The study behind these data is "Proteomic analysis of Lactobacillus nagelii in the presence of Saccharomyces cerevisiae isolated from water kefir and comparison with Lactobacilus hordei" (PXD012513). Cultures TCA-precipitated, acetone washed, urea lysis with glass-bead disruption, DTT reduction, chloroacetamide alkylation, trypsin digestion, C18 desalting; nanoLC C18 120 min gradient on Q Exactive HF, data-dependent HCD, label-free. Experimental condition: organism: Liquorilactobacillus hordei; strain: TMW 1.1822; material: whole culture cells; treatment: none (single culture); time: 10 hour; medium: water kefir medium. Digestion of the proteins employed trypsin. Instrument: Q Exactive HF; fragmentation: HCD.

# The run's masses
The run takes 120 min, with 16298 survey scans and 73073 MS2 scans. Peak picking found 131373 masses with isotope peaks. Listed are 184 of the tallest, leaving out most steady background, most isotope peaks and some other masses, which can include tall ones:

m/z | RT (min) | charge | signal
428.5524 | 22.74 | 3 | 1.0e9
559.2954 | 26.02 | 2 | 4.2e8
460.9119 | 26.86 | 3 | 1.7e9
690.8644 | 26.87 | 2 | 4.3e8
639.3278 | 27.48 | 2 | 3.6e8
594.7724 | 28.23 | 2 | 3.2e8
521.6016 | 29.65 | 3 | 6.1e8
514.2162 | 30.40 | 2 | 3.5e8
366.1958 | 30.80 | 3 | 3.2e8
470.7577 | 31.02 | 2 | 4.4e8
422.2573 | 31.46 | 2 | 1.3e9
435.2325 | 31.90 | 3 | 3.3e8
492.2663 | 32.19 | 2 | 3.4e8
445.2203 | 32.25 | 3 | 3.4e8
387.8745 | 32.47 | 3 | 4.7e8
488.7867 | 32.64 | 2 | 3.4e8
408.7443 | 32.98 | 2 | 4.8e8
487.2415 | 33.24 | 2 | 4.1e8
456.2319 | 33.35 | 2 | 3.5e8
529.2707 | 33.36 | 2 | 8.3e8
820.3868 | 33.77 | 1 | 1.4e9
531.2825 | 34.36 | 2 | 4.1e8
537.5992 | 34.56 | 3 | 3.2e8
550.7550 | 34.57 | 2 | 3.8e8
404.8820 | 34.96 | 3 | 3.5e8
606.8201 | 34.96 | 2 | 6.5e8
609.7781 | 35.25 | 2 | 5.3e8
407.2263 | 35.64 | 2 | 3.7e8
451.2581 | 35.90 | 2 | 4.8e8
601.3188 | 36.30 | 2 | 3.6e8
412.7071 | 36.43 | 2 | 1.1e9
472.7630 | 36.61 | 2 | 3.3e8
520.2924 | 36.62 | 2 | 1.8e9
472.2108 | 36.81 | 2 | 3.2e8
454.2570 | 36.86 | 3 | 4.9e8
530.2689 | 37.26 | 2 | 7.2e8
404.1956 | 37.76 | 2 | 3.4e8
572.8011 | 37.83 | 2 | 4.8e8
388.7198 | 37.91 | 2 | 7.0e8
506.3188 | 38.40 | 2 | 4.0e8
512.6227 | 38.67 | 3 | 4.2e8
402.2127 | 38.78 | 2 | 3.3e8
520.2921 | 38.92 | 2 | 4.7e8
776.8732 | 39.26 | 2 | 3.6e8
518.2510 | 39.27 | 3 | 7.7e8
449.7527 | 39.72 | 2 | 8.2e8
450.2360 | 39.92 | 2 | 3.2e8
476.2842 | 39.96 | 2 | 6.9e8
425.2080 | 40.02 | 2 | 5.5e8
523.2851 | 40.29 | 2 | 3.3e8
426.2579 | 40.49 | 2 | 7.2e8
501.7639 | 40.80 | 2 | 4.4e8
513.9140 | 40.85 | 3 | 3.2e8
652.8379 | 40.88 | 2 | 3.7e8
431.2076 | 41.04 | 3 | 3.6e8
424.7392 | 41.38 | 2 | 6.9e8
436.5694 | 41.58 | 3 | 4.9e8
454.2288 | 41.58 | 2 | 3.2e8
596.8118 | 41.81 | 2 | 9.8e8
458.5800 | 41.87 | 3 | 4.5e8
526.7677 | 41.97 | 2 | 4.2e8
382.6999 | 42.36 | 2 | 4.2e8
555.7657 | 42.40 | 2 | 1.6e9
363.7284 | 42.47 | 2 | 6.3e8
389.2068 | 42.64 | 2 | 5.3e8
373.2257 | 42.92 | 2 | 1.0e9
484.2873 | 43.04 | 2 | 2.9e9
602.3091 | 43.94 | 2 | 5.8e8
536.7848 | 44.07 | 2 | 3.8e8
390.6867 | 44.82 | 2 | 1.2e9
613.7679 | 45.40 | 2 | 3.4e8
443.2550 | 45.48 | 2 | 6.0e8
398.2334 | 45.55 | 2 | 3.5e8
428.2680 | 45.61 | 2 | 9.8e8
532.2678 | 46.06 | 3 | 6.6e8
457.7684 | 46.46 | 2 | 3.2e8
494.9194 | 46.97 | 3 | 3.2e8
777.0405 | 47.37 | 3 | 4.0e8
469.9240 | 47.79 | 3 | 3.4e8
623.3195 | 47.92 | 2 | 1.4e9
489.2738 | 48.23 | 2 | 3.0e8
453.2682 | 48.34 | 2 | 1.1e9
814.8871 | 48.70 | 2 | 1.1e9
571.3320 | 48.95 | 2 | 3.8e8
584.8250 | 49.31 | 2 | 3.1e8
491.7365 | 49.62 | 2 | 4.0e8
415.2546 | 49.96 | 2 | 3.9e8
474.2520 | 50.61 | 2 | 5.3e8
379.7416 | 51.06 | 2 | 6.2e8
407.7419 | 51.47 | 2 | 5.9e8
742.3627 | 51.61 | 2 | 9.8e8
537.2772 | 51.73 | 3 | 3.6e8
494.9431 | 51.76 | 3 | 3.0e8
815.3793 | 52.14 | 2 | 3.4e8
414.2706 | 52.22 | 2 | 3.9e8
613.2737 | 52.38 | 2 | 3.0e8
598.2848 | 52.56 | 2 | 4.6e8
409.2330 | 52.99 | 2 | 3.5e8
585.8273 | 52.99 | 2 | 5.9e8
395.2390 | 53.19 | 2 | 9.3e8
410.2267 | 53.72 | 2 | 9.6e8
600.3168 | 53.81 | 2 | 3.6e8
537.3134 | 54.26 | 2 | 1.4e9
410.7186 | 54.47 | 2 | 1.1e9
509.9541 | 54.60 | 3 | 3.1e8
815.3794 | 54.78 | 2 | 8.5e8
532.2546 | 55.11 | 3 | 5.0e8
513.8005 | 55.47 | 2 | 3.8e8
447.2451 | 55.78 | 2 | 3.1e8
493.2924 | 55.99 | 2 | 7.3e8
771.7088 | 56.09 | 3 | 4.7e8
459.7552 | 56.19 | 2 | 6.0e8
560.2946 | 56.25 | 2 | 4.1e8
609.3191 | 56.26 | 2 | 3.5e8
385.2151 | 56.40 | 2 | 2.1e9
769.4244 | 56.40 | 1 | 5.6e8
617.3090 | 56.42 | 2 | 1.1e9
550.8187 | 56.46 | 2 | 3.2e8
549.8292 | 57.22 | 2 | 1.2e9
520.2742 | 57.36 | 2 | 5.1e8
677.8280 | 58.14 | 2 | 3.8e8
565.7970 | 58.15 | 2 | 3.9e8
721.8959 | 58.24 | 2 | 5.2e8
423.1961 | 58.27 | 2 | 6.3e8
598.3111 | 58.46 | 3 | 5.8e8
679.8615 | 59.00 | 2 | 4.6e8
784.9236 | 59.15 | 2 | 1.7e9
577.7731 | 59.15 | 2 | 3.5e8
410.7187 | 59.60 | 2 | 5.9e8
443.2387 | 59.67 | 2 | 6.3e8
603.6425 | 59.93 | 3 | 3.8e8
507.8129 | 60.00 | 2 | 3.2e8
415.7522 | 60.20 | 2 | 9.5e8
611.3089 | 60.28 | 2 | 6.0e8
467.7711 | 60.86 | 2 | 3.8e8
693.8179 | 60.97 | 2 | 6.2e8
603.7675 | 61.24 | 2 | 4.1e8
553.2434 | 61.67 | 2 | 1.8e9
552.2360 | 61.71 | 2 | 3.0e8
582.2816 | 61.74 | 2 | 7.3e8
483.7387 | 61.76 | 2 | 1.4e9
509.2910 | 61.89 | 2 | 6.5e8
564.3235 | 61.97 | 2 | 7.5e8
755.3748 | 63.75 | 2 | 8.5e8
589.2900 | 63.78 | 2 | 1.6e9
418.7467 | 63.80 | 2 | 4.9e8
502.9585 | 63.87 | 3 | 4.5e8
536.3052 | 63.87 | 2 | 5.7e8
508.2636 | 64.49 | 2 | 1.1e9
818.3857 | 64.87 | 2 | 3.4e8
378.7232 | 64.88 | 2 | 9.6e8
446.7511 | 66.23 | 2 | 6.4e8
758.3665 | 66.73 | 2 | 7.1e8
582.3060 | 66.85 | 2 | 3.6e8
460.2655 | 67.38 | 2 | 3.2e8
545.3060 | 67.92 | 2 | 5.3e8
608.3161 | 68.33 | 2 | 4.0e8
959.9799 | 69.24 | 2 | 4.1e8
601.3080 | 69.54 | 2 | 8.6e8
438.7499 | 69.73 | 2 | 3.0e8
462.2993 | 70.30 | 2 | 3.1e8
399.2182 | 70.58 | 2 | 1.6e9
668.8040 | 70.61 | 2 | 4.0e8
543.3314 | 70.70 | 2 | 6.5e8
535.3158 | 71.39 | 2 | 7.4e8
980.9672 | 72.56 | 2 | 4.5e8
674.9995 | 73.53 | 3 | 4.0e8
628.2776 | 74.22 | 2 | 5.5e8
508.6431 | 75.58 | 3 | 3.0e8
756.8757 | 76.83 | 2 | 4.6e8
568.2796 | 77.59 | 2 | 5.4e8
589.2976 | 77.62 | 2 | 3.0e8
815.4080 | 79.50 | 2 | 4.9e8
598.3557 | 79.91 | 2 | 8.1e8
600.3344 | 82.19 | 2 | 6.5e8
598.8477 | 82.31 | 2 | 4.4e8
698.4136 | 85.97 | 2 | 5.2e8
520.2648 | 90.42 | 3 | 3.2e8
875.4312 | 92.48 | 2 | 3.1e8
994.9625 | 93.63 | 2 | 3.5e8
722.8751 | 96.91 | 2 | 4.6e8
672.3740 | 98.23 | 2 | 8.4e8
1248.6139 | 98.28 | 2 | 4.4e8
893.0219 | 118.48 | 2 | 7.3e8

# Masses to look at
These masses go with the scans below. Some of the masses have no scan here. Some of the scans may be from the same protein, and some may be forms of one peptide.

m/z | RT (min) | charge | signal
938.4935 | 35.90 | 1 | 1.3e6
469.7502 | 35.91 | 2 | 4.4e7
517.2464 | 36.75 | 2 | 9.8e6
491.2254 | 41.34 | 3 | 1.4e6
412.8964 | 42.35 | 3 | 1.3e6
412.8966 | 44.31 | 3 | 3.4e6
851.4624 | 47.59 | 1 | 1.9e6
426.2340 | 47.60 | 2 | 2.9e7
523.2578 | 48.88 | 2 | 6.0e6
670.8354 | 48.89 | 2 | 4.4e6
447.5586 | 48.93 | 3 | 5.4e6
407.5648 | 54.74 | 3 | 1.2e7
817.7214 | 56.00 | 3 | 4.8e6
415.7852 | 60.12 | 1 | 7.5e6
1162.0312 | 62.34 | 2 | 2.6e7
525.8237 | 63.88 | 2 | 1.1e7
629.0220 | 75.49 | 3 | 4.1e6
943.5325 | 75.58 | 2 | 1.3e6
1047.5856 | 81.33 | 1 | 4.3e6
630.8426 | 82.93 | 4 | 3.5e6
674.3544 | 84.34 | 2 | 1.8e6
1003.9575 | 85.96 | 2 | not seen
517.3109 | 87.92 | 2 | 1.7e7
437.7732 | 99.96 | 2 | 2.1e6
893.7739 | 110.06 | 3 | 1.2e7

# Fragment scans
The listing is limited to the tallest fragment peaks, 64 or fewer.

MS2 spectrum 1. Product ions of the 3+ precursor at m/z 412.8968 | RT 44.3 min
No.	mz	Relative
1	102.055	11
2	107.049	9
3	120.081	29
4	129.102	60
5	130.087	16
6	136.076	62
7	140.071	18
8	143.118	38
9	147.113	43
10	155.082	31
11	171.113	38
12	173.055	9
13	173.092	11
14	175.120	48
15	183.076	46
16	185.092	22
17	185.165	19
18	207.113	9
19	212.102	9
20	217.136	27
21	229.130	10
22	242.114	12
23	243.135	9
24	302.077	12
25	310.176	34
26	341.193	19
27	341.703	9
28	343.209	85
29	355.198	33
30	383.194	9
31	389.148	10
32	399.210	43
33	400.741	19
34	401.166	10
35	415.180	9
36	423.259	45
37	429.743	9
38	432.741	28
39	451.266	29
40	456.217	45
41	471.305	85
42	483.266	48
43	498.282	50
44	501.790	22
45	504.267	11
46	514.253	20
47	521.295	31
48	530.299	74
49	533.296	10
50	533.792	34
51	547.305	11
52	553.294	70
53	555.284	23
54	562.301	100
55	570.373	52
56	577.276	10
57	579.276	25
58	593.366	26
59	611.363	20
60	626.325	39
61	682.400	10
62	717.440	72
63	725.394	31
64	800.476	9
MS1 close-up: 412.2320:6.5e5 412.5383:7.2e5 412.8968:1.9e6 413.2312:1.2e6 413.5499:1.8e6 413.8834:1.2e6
Sequence: LGTTM[+15.9949]FVKPAR
Probability: 99%
Explained peaks: 175.12 is y1; 343.21 is y3; 471.31 is y4; 570.37 is y5; 717.44 is y6; 432.74 is y7(2+); 483.27 is y8(2+); 533.79 is y9(2+); 562.30 is y10(2+); 171.11 is b2; 229.13 is y2-NH3; 800.48 is y7-CH4SO; 400.74 is y7-CH4SO(2+); 451.27 is y8-CH4SO(2+); 501.79 is y9-CH4SO(2+); 530.30 is y10-CH4SO(2+); 553.29 is y10-H2O(2+); 355.20 is b4-H2O; 143.12 is a2; 120.08 is imm F

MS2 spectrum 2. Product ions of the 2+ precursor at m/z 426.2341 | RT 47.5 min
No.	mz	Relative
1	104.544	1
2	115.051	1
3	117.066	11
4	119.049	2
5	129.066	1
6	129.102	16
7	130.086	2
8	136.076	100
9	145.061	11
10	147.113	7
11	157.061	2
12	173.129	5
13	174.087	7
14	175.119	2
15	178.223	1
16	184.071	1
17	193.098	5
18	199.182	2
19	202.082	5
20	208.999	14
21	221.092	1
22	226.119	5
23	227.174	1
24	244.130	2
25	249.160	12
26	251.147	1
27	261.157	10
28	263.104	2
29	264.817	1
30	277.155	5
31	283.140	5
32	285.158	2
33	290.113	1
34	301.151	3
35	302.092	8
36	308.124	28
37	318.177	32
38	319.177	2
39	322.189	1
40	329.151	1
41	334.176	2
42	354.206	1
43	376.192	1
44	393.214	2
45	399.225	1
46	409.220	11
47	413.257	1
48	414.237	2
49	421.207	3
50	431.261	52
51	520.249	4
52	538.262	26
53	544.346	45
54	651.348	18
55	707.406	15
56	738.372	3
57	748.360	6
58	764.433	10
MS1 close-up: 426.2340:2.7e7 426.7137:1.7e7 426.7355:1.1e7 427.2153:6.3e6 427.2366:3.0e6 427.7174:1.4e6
Sequence: SGYLLGNK
Probability: 99%
Explained peaks: 147.11 is y1; 261.16 is y2; 318.18 is y3; 431.26 is y4; 544.35 is y5; 707.41 is y6; 354.21 is y6(2+); 764.43 is y7; 145.06 is b2; 308.12 is b3; 421.21 is b4; 129.10 is y1-H2O; 130.09 is y1-NH3; 244.13 is y2-NH3; 301.15 is y3-NH3; 414.24 is y4-NH3; 290.11 is b3-H2O; 117.07 is a2; 393.21 is a4; 193.10 is int(GY-CO); 199.18 is int(LL-CO); 221.09 is int(GY); 227.17 is int(LL); 249.16 is int(YL-CO); 277.16 is int(YL); 285.16 is int(LGN); 334.18 is int(GYL); 136.08 is imm Y

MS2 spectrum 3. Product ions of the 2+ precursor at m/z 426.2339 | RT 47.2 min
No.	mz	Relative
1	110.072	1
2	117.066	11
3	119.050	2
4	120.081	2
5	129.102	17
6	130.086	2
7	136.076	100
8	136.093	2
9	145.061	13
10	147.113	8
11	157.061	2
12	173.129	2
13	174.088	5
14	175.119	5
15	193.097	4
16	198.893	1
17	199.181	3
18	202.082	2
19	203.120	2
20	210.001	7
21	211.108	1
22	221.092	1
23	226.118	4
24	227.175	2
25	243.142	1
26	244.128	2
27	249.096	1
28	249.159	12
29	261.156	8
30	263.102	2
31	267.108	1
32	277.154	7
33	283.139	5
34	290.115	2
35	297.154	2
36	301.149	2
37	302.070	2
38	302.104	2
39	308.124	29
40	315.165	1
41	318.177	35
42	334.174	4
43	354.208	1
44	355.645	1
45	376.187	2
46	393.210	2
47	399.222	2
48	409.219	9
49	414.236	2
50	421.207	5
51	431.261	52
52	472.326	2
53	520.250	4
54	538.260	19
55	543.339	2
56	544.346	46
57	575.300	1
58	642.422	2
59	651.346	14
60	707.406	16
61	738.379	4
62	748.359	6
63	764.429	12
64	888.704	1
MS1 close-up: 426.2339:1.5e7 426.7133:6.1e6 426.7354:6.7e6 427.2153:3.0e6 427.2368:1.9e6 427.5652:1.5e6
The same precursor as scan 2 and at about the same time. Shared peaks include scan 2's y1, y2, y3, y4, y5, y6, y6(2+) and y7.
Sequence: SGYLLGNK
Probability: 99%
Explained peaks: 147.11 is y1; 261.16 is y2; 318.18 is y3; 431.26 is y4; 544.35 is y5; 707.41 is y6; 354.21 is y6(2+); 764.43 is y7; 145.06 is b2; 308.12 is b3; 421.21 is b4; 129.10 is y1-H2O; 130.09 is y1-NH3; 244.13 is y2-NH3; 301.15 is y3-NH3; 414.24 is y4-NH3; 290.12 is b3-H2O; 117.07 is a2; 393.21 is a4; 193.10 is int(GY-CO); 199.18 is int(LL-CO); 221.09 is int(GY); 227.18 is int(LL); 249.16 is int(YL-CO); 277.15 is int(YL); 334.17 is int(GYL); 136.08 is imm Y
Further peaks fit a co-eluting peptide: NSLESFR [z=2] - 175.12 is y1; 202.08 is b2; 315.17 is b3; 409.22 is y3; 538.26 is y4; 651.35 is y5; 738.38 is y6

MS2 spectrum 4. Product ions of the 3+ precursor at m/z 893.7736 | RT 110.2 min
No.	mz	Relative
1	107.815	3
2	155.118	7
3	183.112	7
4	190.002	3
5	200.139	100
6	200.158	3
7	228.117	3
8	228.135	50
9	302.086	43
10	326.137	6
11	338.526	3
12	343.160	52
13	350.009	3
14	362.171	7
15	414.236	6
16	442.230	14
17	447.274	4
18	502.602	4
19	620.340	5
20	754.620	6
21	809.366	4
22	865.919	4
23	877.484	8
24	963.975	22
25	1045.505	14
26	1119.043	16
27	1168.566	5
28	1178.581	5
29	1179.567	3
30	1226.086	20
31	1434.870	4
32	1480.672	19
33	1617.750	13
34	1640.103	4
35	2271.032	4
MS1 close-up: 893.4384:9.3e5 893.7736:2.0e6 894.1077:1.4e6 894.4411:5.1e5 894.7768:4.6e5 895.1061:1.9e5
Sequence: NIDVFYPVIHGNMGEDGTVQGLFR at M+1
Probability: 90%
Explained peaks: 620.34 is y5; 877.48 is y8; 1178.58 is y11; 1480.67 is y14; 1617.75 is y15; 809.37 is y15(2+); 865.92 is y16(2+); 963.98 is y18(2+); 1045.51 is y19(2+); 1119.04 is y20(2+); 1168.57 is y21(2+); 1226.09 is y22(2+); 228.14 is b2; 343.16 is b3; 442.23 is b4; 326.14 is b3-NH3; 200.14 is a2; 414.24 is a4; 362.17 is int(DVF)

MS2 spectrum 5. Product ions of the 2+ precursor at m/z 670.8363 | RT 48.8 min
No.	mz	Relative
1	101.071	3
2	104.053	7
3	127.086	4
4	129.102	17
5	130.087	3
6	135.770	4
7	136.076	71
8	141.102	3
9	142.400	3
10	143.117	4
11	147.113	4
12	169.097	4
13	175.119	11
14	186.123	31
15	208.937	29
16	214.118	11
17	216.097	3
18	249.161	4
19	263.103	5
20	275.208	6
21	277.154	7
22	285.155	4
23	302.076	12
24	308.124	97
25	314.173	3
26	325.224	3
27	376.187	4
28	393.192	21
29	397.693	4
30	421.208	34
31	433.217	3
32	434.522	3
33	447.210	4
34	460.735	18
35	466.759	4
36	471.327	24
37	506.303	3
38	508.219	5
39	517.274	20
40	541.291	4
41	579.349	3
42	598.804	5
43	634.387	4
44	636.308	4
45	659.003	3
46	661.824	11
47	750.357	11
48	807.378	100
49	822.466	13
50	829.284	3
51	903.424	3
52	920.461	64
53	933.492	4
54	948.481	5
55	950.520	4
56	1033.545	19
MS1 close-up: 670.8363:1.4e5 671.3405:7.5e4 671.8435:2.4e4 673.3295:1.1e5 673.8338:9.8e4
Compared with scan 2, this peptide measures about 489.20 Da heavier. Recurring here: that scan's b3 and b4. Moved by the same mass: scan 2's y1 to 636.31 (y5 here), y2 to 750.36 (y6 here), y3 to 807.38 (y7 here), y4 to 920.46 (y8 here), y5 to 1033.55 (y9 here).
Sequence: SGYLLGNKDSMR
Probability: 99%
Explained peaks: 175.12 is y1; 393.19 is y3; 508.22 is y4; 636.31 is y5; 750.36 is y6; 807.38 is y7; 920.46 is y8; 460.74 is y8(2+); 1033.55 is y9; 517.27 is y9(2+); 598.80 is y10(2+); 308.12 is b3; 421.21 is b4; 948.48 is b9; 661.82 is precursor-H2O(2+); 249.16 is int(YL-CO); 277.15 is int(YL); 285.16 is int(LGN); 104.05 is imm M; 136.08 is imm Y

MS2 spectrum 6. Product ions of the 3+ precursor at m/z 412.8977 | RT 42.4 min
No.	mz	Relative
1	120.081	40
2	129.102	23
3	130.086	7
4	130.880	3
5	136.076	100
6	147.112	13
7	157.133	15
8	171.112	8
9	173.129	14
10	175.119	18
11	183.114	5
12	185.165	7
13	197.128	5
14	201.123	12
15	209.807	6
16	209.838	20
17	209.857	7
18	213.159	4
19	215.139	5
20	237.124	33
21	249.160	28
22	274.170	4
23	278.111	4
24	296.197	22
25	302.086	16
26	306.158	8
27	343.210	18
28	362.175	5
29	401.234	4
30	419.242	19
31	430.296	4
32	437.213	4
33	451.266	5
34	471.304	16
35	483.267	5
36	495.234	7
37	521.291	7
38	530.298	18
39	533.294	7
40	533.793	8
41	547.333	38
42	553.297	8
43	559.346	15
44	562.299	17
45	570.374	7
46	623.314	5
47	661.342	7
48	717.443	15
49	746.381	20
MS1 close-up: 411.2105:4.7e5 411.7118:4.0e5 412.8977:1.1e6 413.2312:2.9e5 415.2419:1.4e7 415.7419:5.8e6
The same precursor as scan 1, but 2 min earlier. The peaks in common include that scan's y1, y3, y4, y5, y6, y8(2+), y9(2+) and y10(2+).
Sequence: LGTTM[+15.9949]FVKPAR
Probability: 99%
Explained peaks: 175.12 is y1; 343.21 is y3; 471.30 is y4; 570.37 is y5; 717.44 is y6; 483.27 is y8(2+); 533.79 is y9(2+); 562.30 is y10(2+); 171.11 is b2; 451.27 is y8-CH4SO(2+); 530.30 is y10-CH4SO(2+); 553.30 is y10-H2O(2+); 120.08 is imm F

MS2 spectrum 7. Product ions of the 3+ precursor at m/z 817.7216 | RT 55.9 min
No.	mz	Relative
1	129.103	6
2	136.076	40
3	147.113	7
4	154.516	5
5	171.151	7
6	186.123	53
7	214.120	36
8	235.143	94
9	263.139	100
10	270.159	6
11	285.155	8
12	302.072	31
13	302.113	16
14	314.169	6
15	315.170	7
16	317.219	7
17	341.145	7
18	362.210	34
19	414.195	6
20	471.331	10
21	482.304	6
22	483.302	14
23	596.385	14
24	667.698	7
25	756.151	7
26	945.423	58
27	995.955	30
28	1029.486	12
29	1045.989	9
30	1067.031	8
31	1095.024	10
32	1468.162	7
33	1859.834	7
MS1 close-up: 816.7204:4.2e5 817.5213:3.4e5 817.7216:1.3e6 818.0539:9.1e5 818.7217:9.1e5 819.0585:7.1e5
Sequence: YVVVTPENQTQYTYENC[+57.0215]SKK
Probability: 90%
Explained peaks: 147.11 is y1; 1029.49 is y8; 945.42 is y15(2+); 995.96 is y16(2+); 1095.02 is y18(2+); 263.14 is b2; 362.21 is b3; 129.10 is y1-H2O; 235.14 is a2; 341.15 is int(PEN); 136.08 is imm Y

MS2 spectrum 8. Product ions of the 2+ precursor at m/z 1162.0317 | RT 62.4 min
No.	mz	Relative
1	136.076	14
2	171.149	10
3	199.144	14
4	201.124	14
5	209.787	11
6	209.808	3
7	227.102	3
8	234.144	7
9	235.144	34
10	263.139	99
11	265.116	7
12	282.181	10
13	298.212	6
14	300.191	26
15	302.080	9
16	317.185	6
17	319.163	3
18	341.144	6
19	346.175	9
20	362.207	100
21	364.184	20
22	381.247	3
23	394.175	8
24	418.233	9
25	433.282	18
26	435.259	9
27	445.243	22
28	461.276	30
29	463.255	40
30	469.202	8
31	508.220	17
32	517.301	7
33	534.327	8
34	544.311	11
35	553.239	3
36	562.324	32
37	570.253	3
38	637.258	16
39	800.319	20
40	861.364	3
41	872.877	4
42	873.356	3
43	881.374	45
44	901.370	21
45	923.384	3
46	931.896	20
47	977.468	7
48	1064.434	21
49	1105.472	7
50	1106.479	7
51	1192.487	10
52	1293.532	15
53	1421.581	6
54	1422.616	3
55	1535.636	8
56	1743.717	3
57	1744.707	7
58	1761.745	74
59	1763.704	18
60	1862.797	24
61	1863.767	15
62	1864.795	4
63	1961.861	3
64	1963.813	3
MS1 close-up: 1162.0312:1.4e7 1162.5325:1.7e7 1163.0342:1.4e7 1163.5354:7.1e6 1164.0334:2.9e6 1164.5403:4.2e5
Against scan 7, this peptide measures about 128.09 Da lighter. Recurring here: that scan's b2 and b3. Shifted by that mass, divided by the ion's charge: that scan's y15(2+) to 881.37 (y14(2+) here), y16(2+) to 931.90 (y15(2+) here).
Sequence: YVVVTPENQTQYTYENC[+57.0215]SK
Probability: 99%
Explained peaks: 234.14 is y2; 394.18 is y3; 508.22 is y4; 637.26 is y5; 800.32 is y6; 901.37 is y7; 1064.43 is y8; 1192.49 is y9; 1293.53 is y10; 1421.58 is y11; 1535.64 is y12; 1761.75 is y14; 881.37 is y14(2+); 1862.80 is y15; 931.90 is y15(2+); 1961.86 is y16; 263.14 is b2; 362.21 is b3; 461.28 is b4; 562.32 is b5; 1743.72 is y14-H2O; 1744.71 is y14-NH3; 923.38 is y15-NH3(2+); 544.31 is b5-H2O; 235.14 is a2; 433.28 is a4; 534.33 is a5; 171.15 is int(VV-CO); 199.14 is int(VV); 201.12 is int(VT); 227.10 is int(PE); 265.12 is int(YT); 282.18 is int(VVT-H2O); 298.21 is int(VVV); 300.19 is int(VVT); 341.14 is int(PEN); 469.20 is int(PENQ); 570.25 is int(PENQT); 136.08 is imm Y

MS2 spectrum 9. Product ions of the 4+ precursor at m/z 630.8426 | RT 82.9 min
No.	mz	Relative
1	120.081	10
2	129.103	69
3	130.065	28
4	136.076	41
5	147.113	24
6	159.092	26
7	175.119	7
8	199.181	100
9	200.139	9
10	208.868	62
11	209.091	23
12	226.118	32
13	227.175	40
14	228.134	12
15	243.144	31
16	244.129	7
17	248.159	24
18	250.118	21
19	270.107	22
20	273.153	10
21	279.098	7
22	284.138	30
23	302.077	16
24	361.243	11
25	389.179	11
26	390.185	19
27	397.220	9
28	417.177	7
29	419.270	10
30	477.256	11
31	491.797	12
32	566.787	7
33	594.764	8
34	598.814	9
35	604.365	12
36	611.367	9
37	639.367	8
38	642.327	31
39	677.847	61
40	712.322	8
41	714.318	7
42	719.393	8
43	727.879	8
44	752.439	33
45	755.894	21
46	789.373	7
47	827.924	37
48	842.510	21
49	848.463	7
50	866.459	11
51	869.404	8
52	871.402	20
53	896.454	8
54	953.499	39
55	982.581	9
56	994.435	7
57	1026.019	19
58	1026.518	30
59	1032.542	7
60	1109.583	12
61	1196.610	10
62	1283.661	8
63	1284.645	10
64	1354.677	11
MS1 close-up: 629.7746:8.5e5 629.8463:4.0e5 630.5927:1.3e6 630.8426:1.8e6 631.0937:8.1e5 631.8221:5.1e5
Sequence: LLNKPWIGSGVASSGVSFDKDLTK at M+1
Probability: 99%
Explained peaks: 147.11 is y1; 248.16 is y2; 361.24 is y3; 604.37 is y5; 719.39 is y6; 866.46 is y7; 953.50 is y8; 477.26 is y8(2+); 1109.58 is y10; 1196.61 is y11; 598.81 is y11(2+); 1283.66 is y12; 642.33 is y12(2+); 1354.68 is y13; 677.85 is y13(2+); 755.89 is y15(2+); 827.92 is y17(2+); 1026.02 is y20(2+); 227.18 is b2; 752.44 is b6; 129.10 is y1-H2O; 848.46 is y7-H2O; 199.18 is a2; 200.14 is int(LN-CO); 228.13 is int(LN); 243.14 is int(NK); 244.13 is int(DK); 284.14 is int(PW); 397.22 is int(PWI); 120.08 is imm F; 159.09 is imm W; 1026.52 is y20(2+) iso1

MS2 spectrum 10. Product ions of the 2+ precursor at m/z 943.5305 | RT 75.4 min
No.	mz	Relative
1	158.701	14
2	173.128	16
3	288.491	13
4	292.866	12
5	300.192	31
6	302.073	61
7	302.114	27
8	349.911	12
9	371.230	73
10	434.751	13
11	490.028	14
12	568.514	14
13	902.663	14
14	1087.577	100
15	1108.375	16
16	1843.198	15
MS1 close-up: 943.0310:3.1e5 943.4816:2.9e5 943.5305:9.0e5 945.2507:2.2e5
Sequence: SIVALADKPTIIYNNPR at M+1
Probability: 60%
Explained peaks: 1087.58 is y9; 300.19 is b3; 371.23 is b4; 173.13 is a2

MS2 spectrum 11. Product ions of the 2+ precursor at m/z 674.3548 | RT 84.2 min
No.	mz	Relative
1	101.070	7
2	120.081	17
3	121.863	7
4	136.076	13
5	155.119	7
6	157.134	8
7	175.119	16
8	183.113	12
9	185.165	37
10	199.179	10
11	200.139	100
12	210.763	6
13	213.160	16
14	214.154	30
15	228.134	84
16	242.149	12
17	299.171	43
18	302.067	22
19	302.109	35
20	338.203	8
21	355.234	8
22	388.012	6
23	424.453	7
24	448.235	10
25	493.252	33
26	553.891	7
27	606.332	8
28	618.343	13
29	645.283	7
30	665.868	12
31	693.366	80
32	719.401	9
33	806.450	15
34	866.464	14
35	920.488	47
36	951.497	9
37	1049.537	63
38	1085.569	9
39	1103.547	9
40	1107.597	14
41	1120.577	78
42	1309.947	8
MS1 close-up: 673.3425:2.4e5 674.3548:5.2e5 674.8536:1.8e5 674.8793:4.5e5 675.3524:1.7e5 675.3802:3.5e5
Sequence: NLAENISLGFNR
Probability: 99%
Explained peaks: 175.12 is y1; 493.25 is y4; 606.33 is y5; 693.37 is y6; 806.45 is y7; 920.49 is y8; 1049.54 is y9; 1120.58 is y10; 228.13 is b2; 299.17 is b3; 1103.55 is y10-NH3; 200.14 is a2; 120.08 is imm F
Further peaks fit a co-eluting peptide: QIIQFTGISDVK [z=2] - 242.15 is b2; 355.23 is b3; 618.34 is y6; 866.46 is y8; 1107.60 is y10

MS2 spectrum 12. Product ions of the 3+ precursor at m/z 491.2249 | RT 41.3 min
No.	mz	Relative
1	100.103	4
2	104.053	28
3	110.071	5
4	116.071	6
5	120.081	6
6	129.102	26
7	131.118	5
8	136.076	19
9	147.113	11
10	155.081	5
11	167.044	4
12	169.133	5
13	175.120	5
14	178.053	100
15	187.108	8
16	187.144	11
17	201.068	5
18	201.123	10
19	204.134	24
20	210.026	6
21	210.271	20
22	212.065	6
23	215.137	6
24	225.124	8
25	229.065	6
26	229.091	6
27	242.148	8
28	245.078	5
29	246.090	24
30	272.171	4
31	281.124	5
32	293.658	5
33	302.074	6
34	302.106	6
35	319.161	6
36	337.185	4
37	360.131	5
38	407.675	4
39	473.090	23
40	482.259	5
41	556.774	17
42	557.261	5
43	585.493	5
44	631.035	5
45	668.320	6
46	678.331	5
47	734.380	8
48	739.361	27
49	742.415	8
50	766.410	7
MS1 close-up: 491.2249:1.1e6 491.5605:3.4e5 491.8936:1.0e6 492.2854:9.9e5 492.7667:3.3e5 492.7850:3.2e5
Sequence: none found

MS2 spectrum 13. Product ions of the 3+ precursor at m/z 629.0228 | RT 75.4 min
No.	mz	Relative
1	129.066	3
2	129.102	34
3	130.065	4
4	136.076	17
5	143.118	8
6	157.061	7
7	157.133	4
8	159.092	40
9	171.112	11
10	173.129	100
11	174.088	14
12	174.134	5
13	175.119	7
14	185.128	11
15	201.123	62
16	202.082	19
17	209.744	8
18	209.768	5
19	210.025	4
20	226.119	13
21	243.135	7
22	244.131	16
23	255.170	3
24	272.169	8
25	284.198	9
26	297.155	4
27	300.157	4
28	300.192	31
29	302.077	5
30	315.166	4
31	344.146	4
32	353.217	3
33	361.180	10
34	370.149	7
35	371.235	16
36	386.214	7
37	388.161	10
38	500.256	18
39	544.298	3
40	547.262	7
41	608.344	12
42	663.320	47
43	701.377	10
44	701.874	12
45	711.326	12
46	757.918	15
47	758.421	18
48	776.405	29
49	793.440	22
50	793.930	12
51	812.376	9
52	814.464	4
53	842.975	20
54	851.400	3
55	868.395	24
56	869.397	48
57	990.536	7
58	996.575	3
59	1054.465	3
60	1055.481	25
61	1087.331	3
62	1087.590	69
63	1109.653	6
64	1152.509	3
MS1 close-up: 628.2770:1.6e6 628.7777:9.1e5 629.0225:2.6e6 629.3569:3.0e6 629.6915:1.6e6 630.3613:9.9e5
Sequence: SIVALADKPTIIYNNPR
Probability: 99%
Explained peaks: 175.12 is y1; 272.17 is y2; 386.21 is y3; 500.26 is y4; 663.32 is y5; 776.41 is y6; 990.54 is y8; 1087.59 is y9; 544.30 is y9(2+); 608.34 is y10(2+); 701.38 is y12(2+); 757.92 is y13(2+); 793.44 is y14(2+); 842.98 is y15(2+); 201.12 is b2; 300.19 is b3; 996.58 is b10; 1109.65 is b11; 353.22 is b4-H2O; 173.13 is a2; 143.12 is int(VA-CO); 157.13 is int(AL-CO); 171.11 is int(VA); 185.13 is int(AL); 244.13 is int(DK); 284.20 is int(IVA); 300.16 is int(LAD); 315.17 is int(ADK); 136.08 is imm Y; 174.13 is a2 iso1; 701.87 is y12(2+) iso1; 758.42 is y13(2+) iso1

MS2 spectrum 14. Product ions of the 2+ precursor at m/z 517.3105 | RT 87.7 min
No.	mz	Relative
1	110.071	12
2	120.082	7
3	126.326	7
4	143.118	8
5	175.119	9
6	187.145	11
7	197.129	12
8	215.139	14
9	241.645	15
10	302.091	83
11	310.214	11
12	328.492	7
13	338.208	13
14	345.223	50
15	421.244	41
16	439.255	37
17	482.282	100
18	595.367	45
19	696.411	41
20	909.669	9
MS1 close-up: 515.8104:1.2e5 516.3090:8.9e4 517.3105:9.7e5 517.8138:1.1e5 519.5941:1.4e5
Sequence: [-17.0265]-QLLTLHGIR
Probability: 99%
Explained peaks: 175.12 is y1; 345.22 is y3; 482.28 is y4; 241.65 is y4(2+); 595.37 is y5; 696.41 is y6; 338.21 is b3; 439.26 is b4; 421.24 is b4-H2O; 197.13 is a2; 310.21 is a3; 187.15 is int(LT-CO); 215.14 is int(LT); 110.07 is imm H

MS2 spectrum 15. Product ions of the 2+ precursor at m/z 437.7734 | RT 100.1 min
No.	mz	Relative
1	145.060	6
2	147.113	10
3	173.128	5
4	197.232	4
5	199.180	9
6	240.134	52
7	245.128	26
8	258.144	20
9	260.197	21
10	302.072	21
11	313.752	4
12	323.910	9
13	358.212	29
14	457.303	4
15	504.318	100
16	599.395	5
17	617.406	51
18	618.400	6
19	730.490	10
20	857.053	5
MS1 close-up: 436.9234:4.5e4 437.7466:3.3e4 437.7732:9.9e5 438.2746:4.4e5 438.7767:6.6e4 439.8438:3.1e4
Sequence: GSLLPFLK
Probability: 99%
Explained peaks: 147.11 is y1; 260.20 is y2; 504.32 is y4; 617.41 is y5; 730.49 is y6; 145.06 is b2; 258.14 is b3; 240.13 is b3-H2O; 245.13 is int(PF); 358.21 is int(LPF)

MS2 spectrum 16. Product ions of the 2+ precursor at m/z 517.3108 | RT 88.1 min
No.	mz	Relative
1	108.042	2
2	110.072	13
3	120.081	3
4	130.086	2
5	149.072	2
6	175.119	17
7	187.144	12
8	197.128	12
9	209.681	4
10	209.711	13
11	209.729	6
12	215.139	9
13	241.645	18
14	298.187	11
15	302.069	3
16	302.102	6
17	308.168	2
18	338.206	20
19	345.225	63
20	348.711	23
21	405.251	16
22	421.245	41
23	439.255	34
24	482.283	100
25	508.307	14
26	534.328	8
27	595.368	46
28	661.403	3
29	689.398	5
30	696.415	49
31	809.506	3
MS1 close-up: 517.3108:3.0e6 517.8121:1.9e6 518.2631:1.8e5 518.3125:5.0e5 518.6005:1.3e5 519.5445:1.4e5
Same precursor as scan 14 and at about the same time. Shared peaks include that scan's b3, b4, y1, y3, y4, y4(2+), y5 and y6.
Sequence: [-17.0265]-QLLTLHGIR
Probability: 99%
Explained peaks: 175.12 is y1; 345.23 is y3; 482.28 is y4; 241.65 is y4(2+); 595.37 is y5; 298.19 is y5(2+); 696.42 is y6; 348.71 is y6(2+); 809.51 is y7; 405.25 is y7(2+); 338.21 is b3; 439.26 is b4; 689.40 is b6; 421.25 is b4-H2O; 534.33 is b5-H2O; 197.13 is a2; 661.40 is a6; 508.31 is precursor-H2O(2+); 187.14 is int(LT-CO); 215.14 is int(LT); 110.07 is imm H

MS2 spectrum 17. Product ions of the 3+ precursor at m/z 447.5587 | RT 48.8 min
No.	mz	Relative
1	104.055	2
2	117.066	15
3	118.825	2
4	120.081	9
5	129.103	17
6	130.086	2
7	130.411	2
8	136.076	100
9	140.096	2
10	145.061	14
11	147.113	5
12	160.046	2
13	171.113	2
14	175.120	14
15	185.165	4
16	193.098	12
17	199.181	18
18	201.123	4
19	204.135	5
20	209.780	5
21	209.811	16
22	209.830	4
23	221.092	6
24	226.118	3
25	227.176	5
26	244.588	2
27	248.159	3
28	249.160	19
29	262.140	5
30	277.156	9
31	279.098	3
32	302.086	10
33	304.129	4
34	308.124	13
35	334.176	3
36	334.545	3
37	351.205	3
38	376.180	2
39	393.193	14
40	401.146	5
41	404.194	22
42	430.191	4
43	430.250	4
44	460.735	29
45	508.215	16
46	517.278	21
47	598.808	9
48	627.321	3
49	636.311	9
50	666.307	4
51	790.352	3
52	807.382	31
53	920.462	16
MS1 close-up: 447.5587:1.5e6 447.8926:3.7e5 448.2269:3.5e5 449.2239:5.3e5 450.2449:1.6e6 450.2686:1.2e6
Same neutral mass as scan 5, at another charge and at about the same time. Shared peaks include that scan's y3, y4, y5, y7, y8, y8(2+), y9(2+) and y10(2+).
Sequence: SGYLLGNKDSMR
Probability: 99%
Explained peaks: 175.12 is y1; 393.19 is y3; 508.22 is y4; 636.31 is y5; 807.38 is y7; 404.19 is y7(2+); 920.46 is y8; 460.74 is y8(2+); 517.28 is y9(2+); 598.81 is y10(2+); 627.32 is y11(2+); 145.06 is b2; 308.12 is b3; 790.35 is y7-NH3; 117.07 is a2; 171.11 is int(LG); 193.10 is int(GY-CO); 199.18 is int(LL-CO); 221.09 is int(GY); 227.18 is int(LL); 249.16 is int(YL-CO); 277.16 is int(YL); 334.18 is int(GYL); 104.06 is imm M; 136.08 is imm Y

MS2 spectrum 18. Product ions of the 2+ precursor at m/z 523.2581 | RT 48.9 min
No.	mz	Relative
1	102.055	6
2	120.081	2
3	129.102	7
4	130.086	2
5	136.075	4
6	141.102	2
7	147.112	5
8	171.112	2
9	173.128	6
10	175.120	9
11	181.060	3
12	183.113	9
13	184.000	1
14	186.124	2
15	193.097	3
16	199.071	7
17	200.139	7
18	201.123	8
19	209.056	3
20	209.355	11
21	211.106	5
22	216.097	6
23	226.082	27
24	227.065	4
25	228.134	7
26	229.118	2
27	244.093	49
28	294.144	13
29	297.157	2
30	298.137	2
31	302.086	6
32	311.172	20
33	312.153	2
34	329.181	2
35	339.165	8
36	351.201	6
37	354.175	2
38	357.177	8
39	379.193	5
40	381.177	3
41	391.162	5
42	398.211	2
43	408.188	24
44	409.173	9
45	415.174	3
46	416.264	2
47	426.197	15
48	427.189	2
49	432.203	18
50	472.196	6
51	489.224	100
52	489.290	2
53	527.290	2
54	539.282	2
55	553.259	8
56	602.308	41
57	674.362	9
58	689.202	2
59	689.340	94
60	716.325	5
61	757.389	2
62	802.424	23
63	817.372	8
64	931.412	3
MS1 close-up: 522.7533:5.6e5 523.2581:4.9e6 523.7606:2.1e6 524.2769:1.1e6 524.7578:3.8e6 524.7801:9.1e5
Sequence: ENISLGPC[+57.0215]R
Probability: 99%
Explained peaks: 175.12 is y1; 432.20 is y3; 489.22 is y4; 602.31 is y5; 689.34 is y6; 802.42 is y7; 244.09 is b2; 357.18 is b3; 415.17 is y3-NH3; 472.20 is y4-NH3; 226.08 is b2-H2O; 227.07 is b2-NH3; 339.17 is b3-H2O; 426.20 is b4-H2O; 539.28 is b5-H2O; 102.06 is a1; 216.10 is a2; 329.18 is a3; 171.11 is int(LG); 173.13 is int(IS-CO); 183.11 is int(IS-H2O); 201.12 is int(IS)
Further peaks fit a co-eluting peptide: LNTYSDGFK [z=2] - 147.11 is y1; 228.13 is b2; 351.20 is y3; 553.26 is y5; 716.33 is y6; 817.37 is y7; 931.41 is y8

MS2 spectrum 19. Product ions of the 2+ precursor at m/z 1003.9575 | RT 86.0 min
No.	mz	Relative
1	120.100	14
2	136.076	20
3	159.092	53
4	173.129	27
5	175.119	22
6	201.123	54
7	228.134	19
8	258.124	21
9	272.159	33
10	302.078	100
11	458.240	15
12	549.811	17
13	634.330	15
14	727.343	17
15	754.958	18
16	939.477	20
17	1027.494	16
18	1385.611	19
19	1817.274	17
Sequence: not identified

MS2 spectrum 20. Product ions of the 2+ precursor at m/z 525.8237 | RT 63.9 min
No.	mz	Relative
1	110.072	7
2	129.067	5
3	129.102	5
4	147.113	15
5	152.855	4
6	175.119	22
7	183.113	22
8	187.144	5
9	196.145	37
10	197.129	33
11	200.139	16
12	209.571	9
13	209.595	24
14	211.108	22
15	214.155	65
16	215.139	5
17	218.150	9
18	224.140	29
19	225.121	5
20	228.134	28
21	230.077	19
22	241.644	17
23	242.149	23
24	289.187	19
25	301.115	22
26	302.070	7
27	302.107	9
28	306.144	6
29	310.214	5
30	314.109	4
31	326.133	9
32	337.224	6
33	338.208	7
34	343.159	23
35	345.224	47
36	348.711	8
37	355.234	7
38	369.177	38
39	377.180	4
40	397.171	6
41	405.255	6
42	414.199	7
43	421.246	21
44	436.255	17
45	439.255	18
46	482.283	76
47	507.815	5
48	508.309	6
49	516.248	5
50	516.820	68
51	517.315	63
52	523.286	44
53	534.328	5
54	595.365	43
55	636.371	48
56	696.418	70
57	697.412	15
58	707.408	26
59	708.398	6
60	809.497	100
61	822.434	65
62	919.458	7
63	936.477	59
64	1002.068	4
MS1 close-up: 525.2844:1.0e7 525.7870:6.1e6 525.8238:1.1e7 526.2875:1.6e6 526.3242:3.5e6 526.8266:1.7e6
Relative to scan 16, this peptide measures about 17.03 Da heavier. The peaks in common include that scan's y3, y4, y4(2+), y5, y6, y6(2+), y7 and y7(2+). Moved by the same mass: scan 16's b3 to 355.23.
Sequence: QLLTLHGIR
Probability: 99%
Explained peaks: 175.12 is y1; 345.22 is y3; 482.28 is y4; 241.64 is y4(2+); 595.37 is y5; 696.42 is y6; 348.71 is y6(2+); 809.50 is y7; 405.26 is y7(2+); 242.15 is b2; 355.23 is b3; 224.14 is b2-H2O; 225.12 is b2-NH3; 337.22 is b3-H2O; 338.21 is b3-NH3; 439.26 is b4-NH3; 214.16 is a2; 516.82 is precursor-H2O(2+); 517.32 is precursor-NH3(2+); 187.14 is int(LT-CO); 197.13 is int(LT-H2O); 215.14 is int(LT); 110.07 is imm H
Further peaks fit a co-eluting peptide: INDALSFAAK [z=2] - 147.11 is y1; 218.15 is y2; 228.13 is b2; 289.19 is y3; 343.16 is b3; 414.20 is b4; 436.26 is y4; 523.29 is y5; 636.37 is y6; 707.41 is y7; 822.43 is y8; 936.48 is y9

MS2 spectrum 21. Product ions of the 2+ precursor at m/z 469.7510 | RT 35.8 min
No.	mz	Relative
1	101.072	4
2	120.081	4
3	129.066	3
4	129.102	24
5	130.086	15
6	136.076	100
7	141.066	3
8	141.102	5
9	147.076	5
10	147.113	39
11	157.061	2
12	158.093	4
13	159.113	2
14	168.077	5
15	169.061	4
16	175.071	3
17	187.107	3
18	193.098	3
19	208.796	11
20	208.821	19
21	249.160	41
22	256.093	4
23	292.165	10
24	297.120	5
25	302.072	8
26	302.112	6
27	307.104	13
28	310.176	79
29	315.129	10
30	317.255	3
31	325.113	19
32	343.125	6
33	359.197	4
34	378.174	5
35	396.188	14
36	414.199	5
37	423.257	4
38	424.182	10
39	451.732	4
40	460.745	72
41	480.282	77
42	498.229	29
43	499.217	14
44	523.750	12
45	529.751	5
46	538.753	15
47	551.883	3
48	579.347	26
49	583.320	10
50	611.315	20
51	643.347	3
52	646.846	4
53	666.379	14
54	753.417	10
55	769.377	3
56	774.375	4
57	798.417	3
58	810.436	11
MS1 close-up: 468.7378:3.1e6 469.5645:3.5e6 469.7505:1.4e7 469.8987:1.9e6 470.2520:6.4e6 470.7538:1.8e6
Sequence: QGSSVGIYK
Probability: 99%
Explained peaks: 147.11 is y1; 310.18 is y2; 423.26 is y3; 480.28 is y4; 579.35 is y5; 666.38 is y6; 753.42 is y7; 810.44 is y8; 129.10 is y1-H2O; 130.09 is y1-NH3; 292.17 is y2-H2O; 168.08 is b2-H2O; 169.06 is b2-NH3; 256.09 is b3-NH3; 343.13 is b4-NH3; 498.23 is b6-H2O; 499.22 is b6-NH3; 611.32 is b7-H2O; 774.38 is b8-H2O; 101.07 is a1; 158.09 is a2; 460.75 is precursor-H2O(2+); 147.08 is int(SS-CO); 157.06 is int(SS-H2O); 159.11 is int(SV-CO); 175.07 is int(SS); 187.11 is int(SV); 136.08 is imm Y

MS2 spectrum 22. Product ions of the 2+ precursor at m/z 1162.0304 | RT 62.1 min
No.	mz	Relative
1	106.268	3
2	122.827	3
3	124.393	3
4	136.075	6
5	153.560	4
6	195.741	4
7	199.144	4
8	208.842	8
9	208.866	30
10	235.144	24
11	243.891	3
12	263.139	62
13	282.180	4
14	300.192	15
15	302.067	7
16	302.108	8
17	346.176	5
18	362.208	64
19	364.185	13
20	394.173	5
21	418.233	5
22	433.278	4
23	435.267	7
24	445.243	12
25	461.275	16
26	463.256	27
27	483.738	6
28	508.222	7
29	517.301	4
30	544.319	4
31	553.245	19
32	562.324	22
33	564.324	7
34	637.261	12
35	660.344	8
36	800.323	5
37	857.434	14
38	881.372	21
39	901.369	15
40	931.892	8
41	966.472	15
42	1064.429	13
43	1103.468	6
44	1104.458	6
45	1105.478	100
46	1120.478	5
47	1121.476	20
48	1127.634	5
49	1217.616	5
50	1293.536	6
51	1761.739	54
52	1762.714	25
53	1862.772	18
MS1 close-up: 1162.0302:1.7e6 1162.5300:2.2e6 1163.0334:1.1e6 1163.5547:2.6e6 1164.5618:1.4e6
Same precursor as scan 8 and at about the same time. Recurring here: scan 8's y6, y7, y8, y10, y14, y14(2+), y15 and y15(2+).
Sequence: YVVVTPENQTQYTYENC[+57.0215]SK
Probability: 99%
Explained peaks: 394.17 is y3; 508.22 is y4; 637.26 is y5; 800.32 is y6; 901.37 is y7; 1064.43 is y8; 1293.54 is y10; 1761.74 is y14; 881.37 is y14(2+); 1862.77 is y15; 931.89 is y15(2+); 263.14 is b2; 362.21 is b3; 461.28 is b4; 562.32 is b5; 544.32 is b5-H2O; 235.14 is a2; 433.28 is a4; 199.14 is int(VV); 282.18 is int(VVT-H2O); 300.19 is int(VVT); 136.08 is imm Y

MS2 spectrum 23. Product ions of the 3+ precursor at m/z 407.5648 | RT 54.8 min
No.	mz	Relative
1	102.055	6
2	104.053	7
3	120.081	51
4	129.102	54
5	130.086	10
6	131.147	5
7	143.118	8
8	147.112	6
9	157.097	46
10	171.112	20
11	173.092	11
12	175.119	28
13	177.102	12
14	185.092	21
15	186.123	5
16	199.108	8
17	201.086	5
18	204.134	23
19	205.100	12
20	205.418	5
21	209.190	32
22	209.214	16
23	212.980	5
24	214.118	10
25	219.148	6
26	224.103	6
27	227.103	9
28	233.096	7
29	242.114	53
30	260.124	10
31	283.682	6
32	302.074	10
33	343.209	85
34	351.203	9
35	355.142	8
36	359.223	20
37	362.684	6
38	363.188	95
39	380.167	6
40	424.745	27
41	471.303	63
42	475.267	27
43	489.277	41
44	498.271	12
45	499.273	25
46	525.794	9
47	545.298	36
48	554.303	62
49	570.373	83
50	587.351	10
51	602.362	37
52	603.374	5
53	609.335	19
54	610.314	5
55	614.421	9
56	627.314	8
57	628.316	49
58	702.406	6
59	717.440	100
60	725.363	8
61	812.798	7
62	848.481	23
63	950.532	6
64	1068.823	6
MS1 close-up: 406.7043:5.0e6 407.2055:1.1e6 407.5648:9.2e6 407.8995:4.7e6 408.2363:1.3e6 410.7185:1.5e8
Against scan 1, this peptide measures about 16.00 Da lighter. Shared peaks include that scan's b2, y1, y3, y4, y5 and y6. Shifted by that mass, divided by the ion's charge: that scan's y7(2+) to 424.75, y8(2+) to 475.27, y9(2+) to 525.79, y10(2+) to 554.30.
Sequence: LGTTMFVKPAR
Probability: 99%
Explained peaks: 175.12 is y1; 343.21 is y3; 471.30 is y4; 570.37 is y5; 717.44 is y6; 359.22 is y6(2+); 848.48 is y7; 424.75 is y7(2+); 475.27 is y8(2+); 525.79 is y9(2+); 554.30 is y10(2+); 171.11 is b2; 545.30 is y10-H2O(2+); 143.12 is a2; 205.10 is int(TM-CO); 233.10 is int(TM); 242.11 is int(GTT-H2O); 260.12 is int(GTT); 380.17 is int(TMF); 104.05 is imm M; 120.08 is imm F

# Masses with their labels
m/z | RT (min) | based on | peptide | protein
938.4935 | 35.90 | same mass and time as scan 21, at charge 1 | QGSSVGIYK | ddl
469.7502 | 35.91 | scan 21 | QGSSVGIYK | ddl
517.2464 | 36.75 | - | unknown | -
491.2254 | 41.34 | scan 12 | unknown | -
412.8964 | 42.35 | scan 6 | LGTTM[+15.9949]FVKPAR | ddl
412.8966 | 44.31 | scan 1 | LGTTM[+15.9949]FVKPAR | ddl
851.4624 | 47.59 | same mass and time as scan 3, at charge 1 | SGYLLGNK | ddl
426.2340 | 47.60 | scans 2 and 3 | SGYLLGNK | ddl
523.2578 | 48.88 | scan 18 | ENISLGPC[+57.0215]R | Dihydrodipicolinate synthase family protein (A0A3Q8CAC8)
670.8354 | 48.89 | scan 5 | SGYLLGNKDSMR | ddl
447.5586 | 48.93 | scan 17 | SGYLLGNKDSMR | ddl
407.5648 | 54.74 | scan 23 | LGTTMFVKPAR | ddl
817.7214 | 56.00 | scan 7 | YVVVTPENQTQYTYENC[+57.0215]SKK | ddl
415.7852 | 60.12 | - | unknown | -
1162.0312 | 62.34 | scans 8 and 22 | YVVVTPENQTQYTYENC[+57.0215]SK | ddl
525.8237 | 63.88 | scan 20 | QLLTLHGIR | ddl
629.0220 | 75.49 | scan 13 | SIVALADKPTIIYNNPR | Dihydrodipicolinate synthase family protein (A0A3Q8CAC8)
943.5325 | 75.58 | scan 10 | SIVALADKPTIIYNNPR at M+1 (uncertain) | Dihydrodipicolinate synthase family protein (A0A3Q8CAC8), if the peptide is right
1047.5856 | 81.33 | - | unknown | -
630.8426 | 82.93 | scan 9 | LLNKPWIGSGVASSGVSFDKDLTK at M+1 | ddl
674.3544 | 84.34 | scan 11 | NLAENISLGFNR | Dihydrodipicolinate synthase family protein (A0A3Q8CAC8)
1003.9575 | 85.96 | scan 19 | unknown | -
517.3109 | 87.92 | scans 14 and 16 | [-17.0265]-QLLTLHGIR | ddl
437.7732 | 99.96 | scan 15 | GSLLPFLK | Dihydrodipicolinate synthase family protein (A0A3Q8CAC8)
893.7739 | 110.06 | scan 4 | NIDVFYPVIHGNMGEDGTVQGLFR at M+1 | -

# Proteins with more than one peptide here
- Scans 1, 2, 3, 5, 6, 7, 8, 9, 14, 16, 17, 20, 21, 22 and 23: 8 peptides of D-alanine--D-alanine ligase (ddl, A0A3Q8C9A4, Liquorilactobacillus hordei). These scans cover residues 48-59, 118-150 and 154-193 of its 375 residues.
- Scans 11, 13, 15 and 18: 4 peptides of Dihydrodipicolinate synthase family protein (BSQ49_09585, A0A3Q8CAC8, Liquorilactobacillus hordei). These scans cover residues 127-143, 198-209, 251-258 and 265-273 of its 278 residues. Scan 10 may belong here too.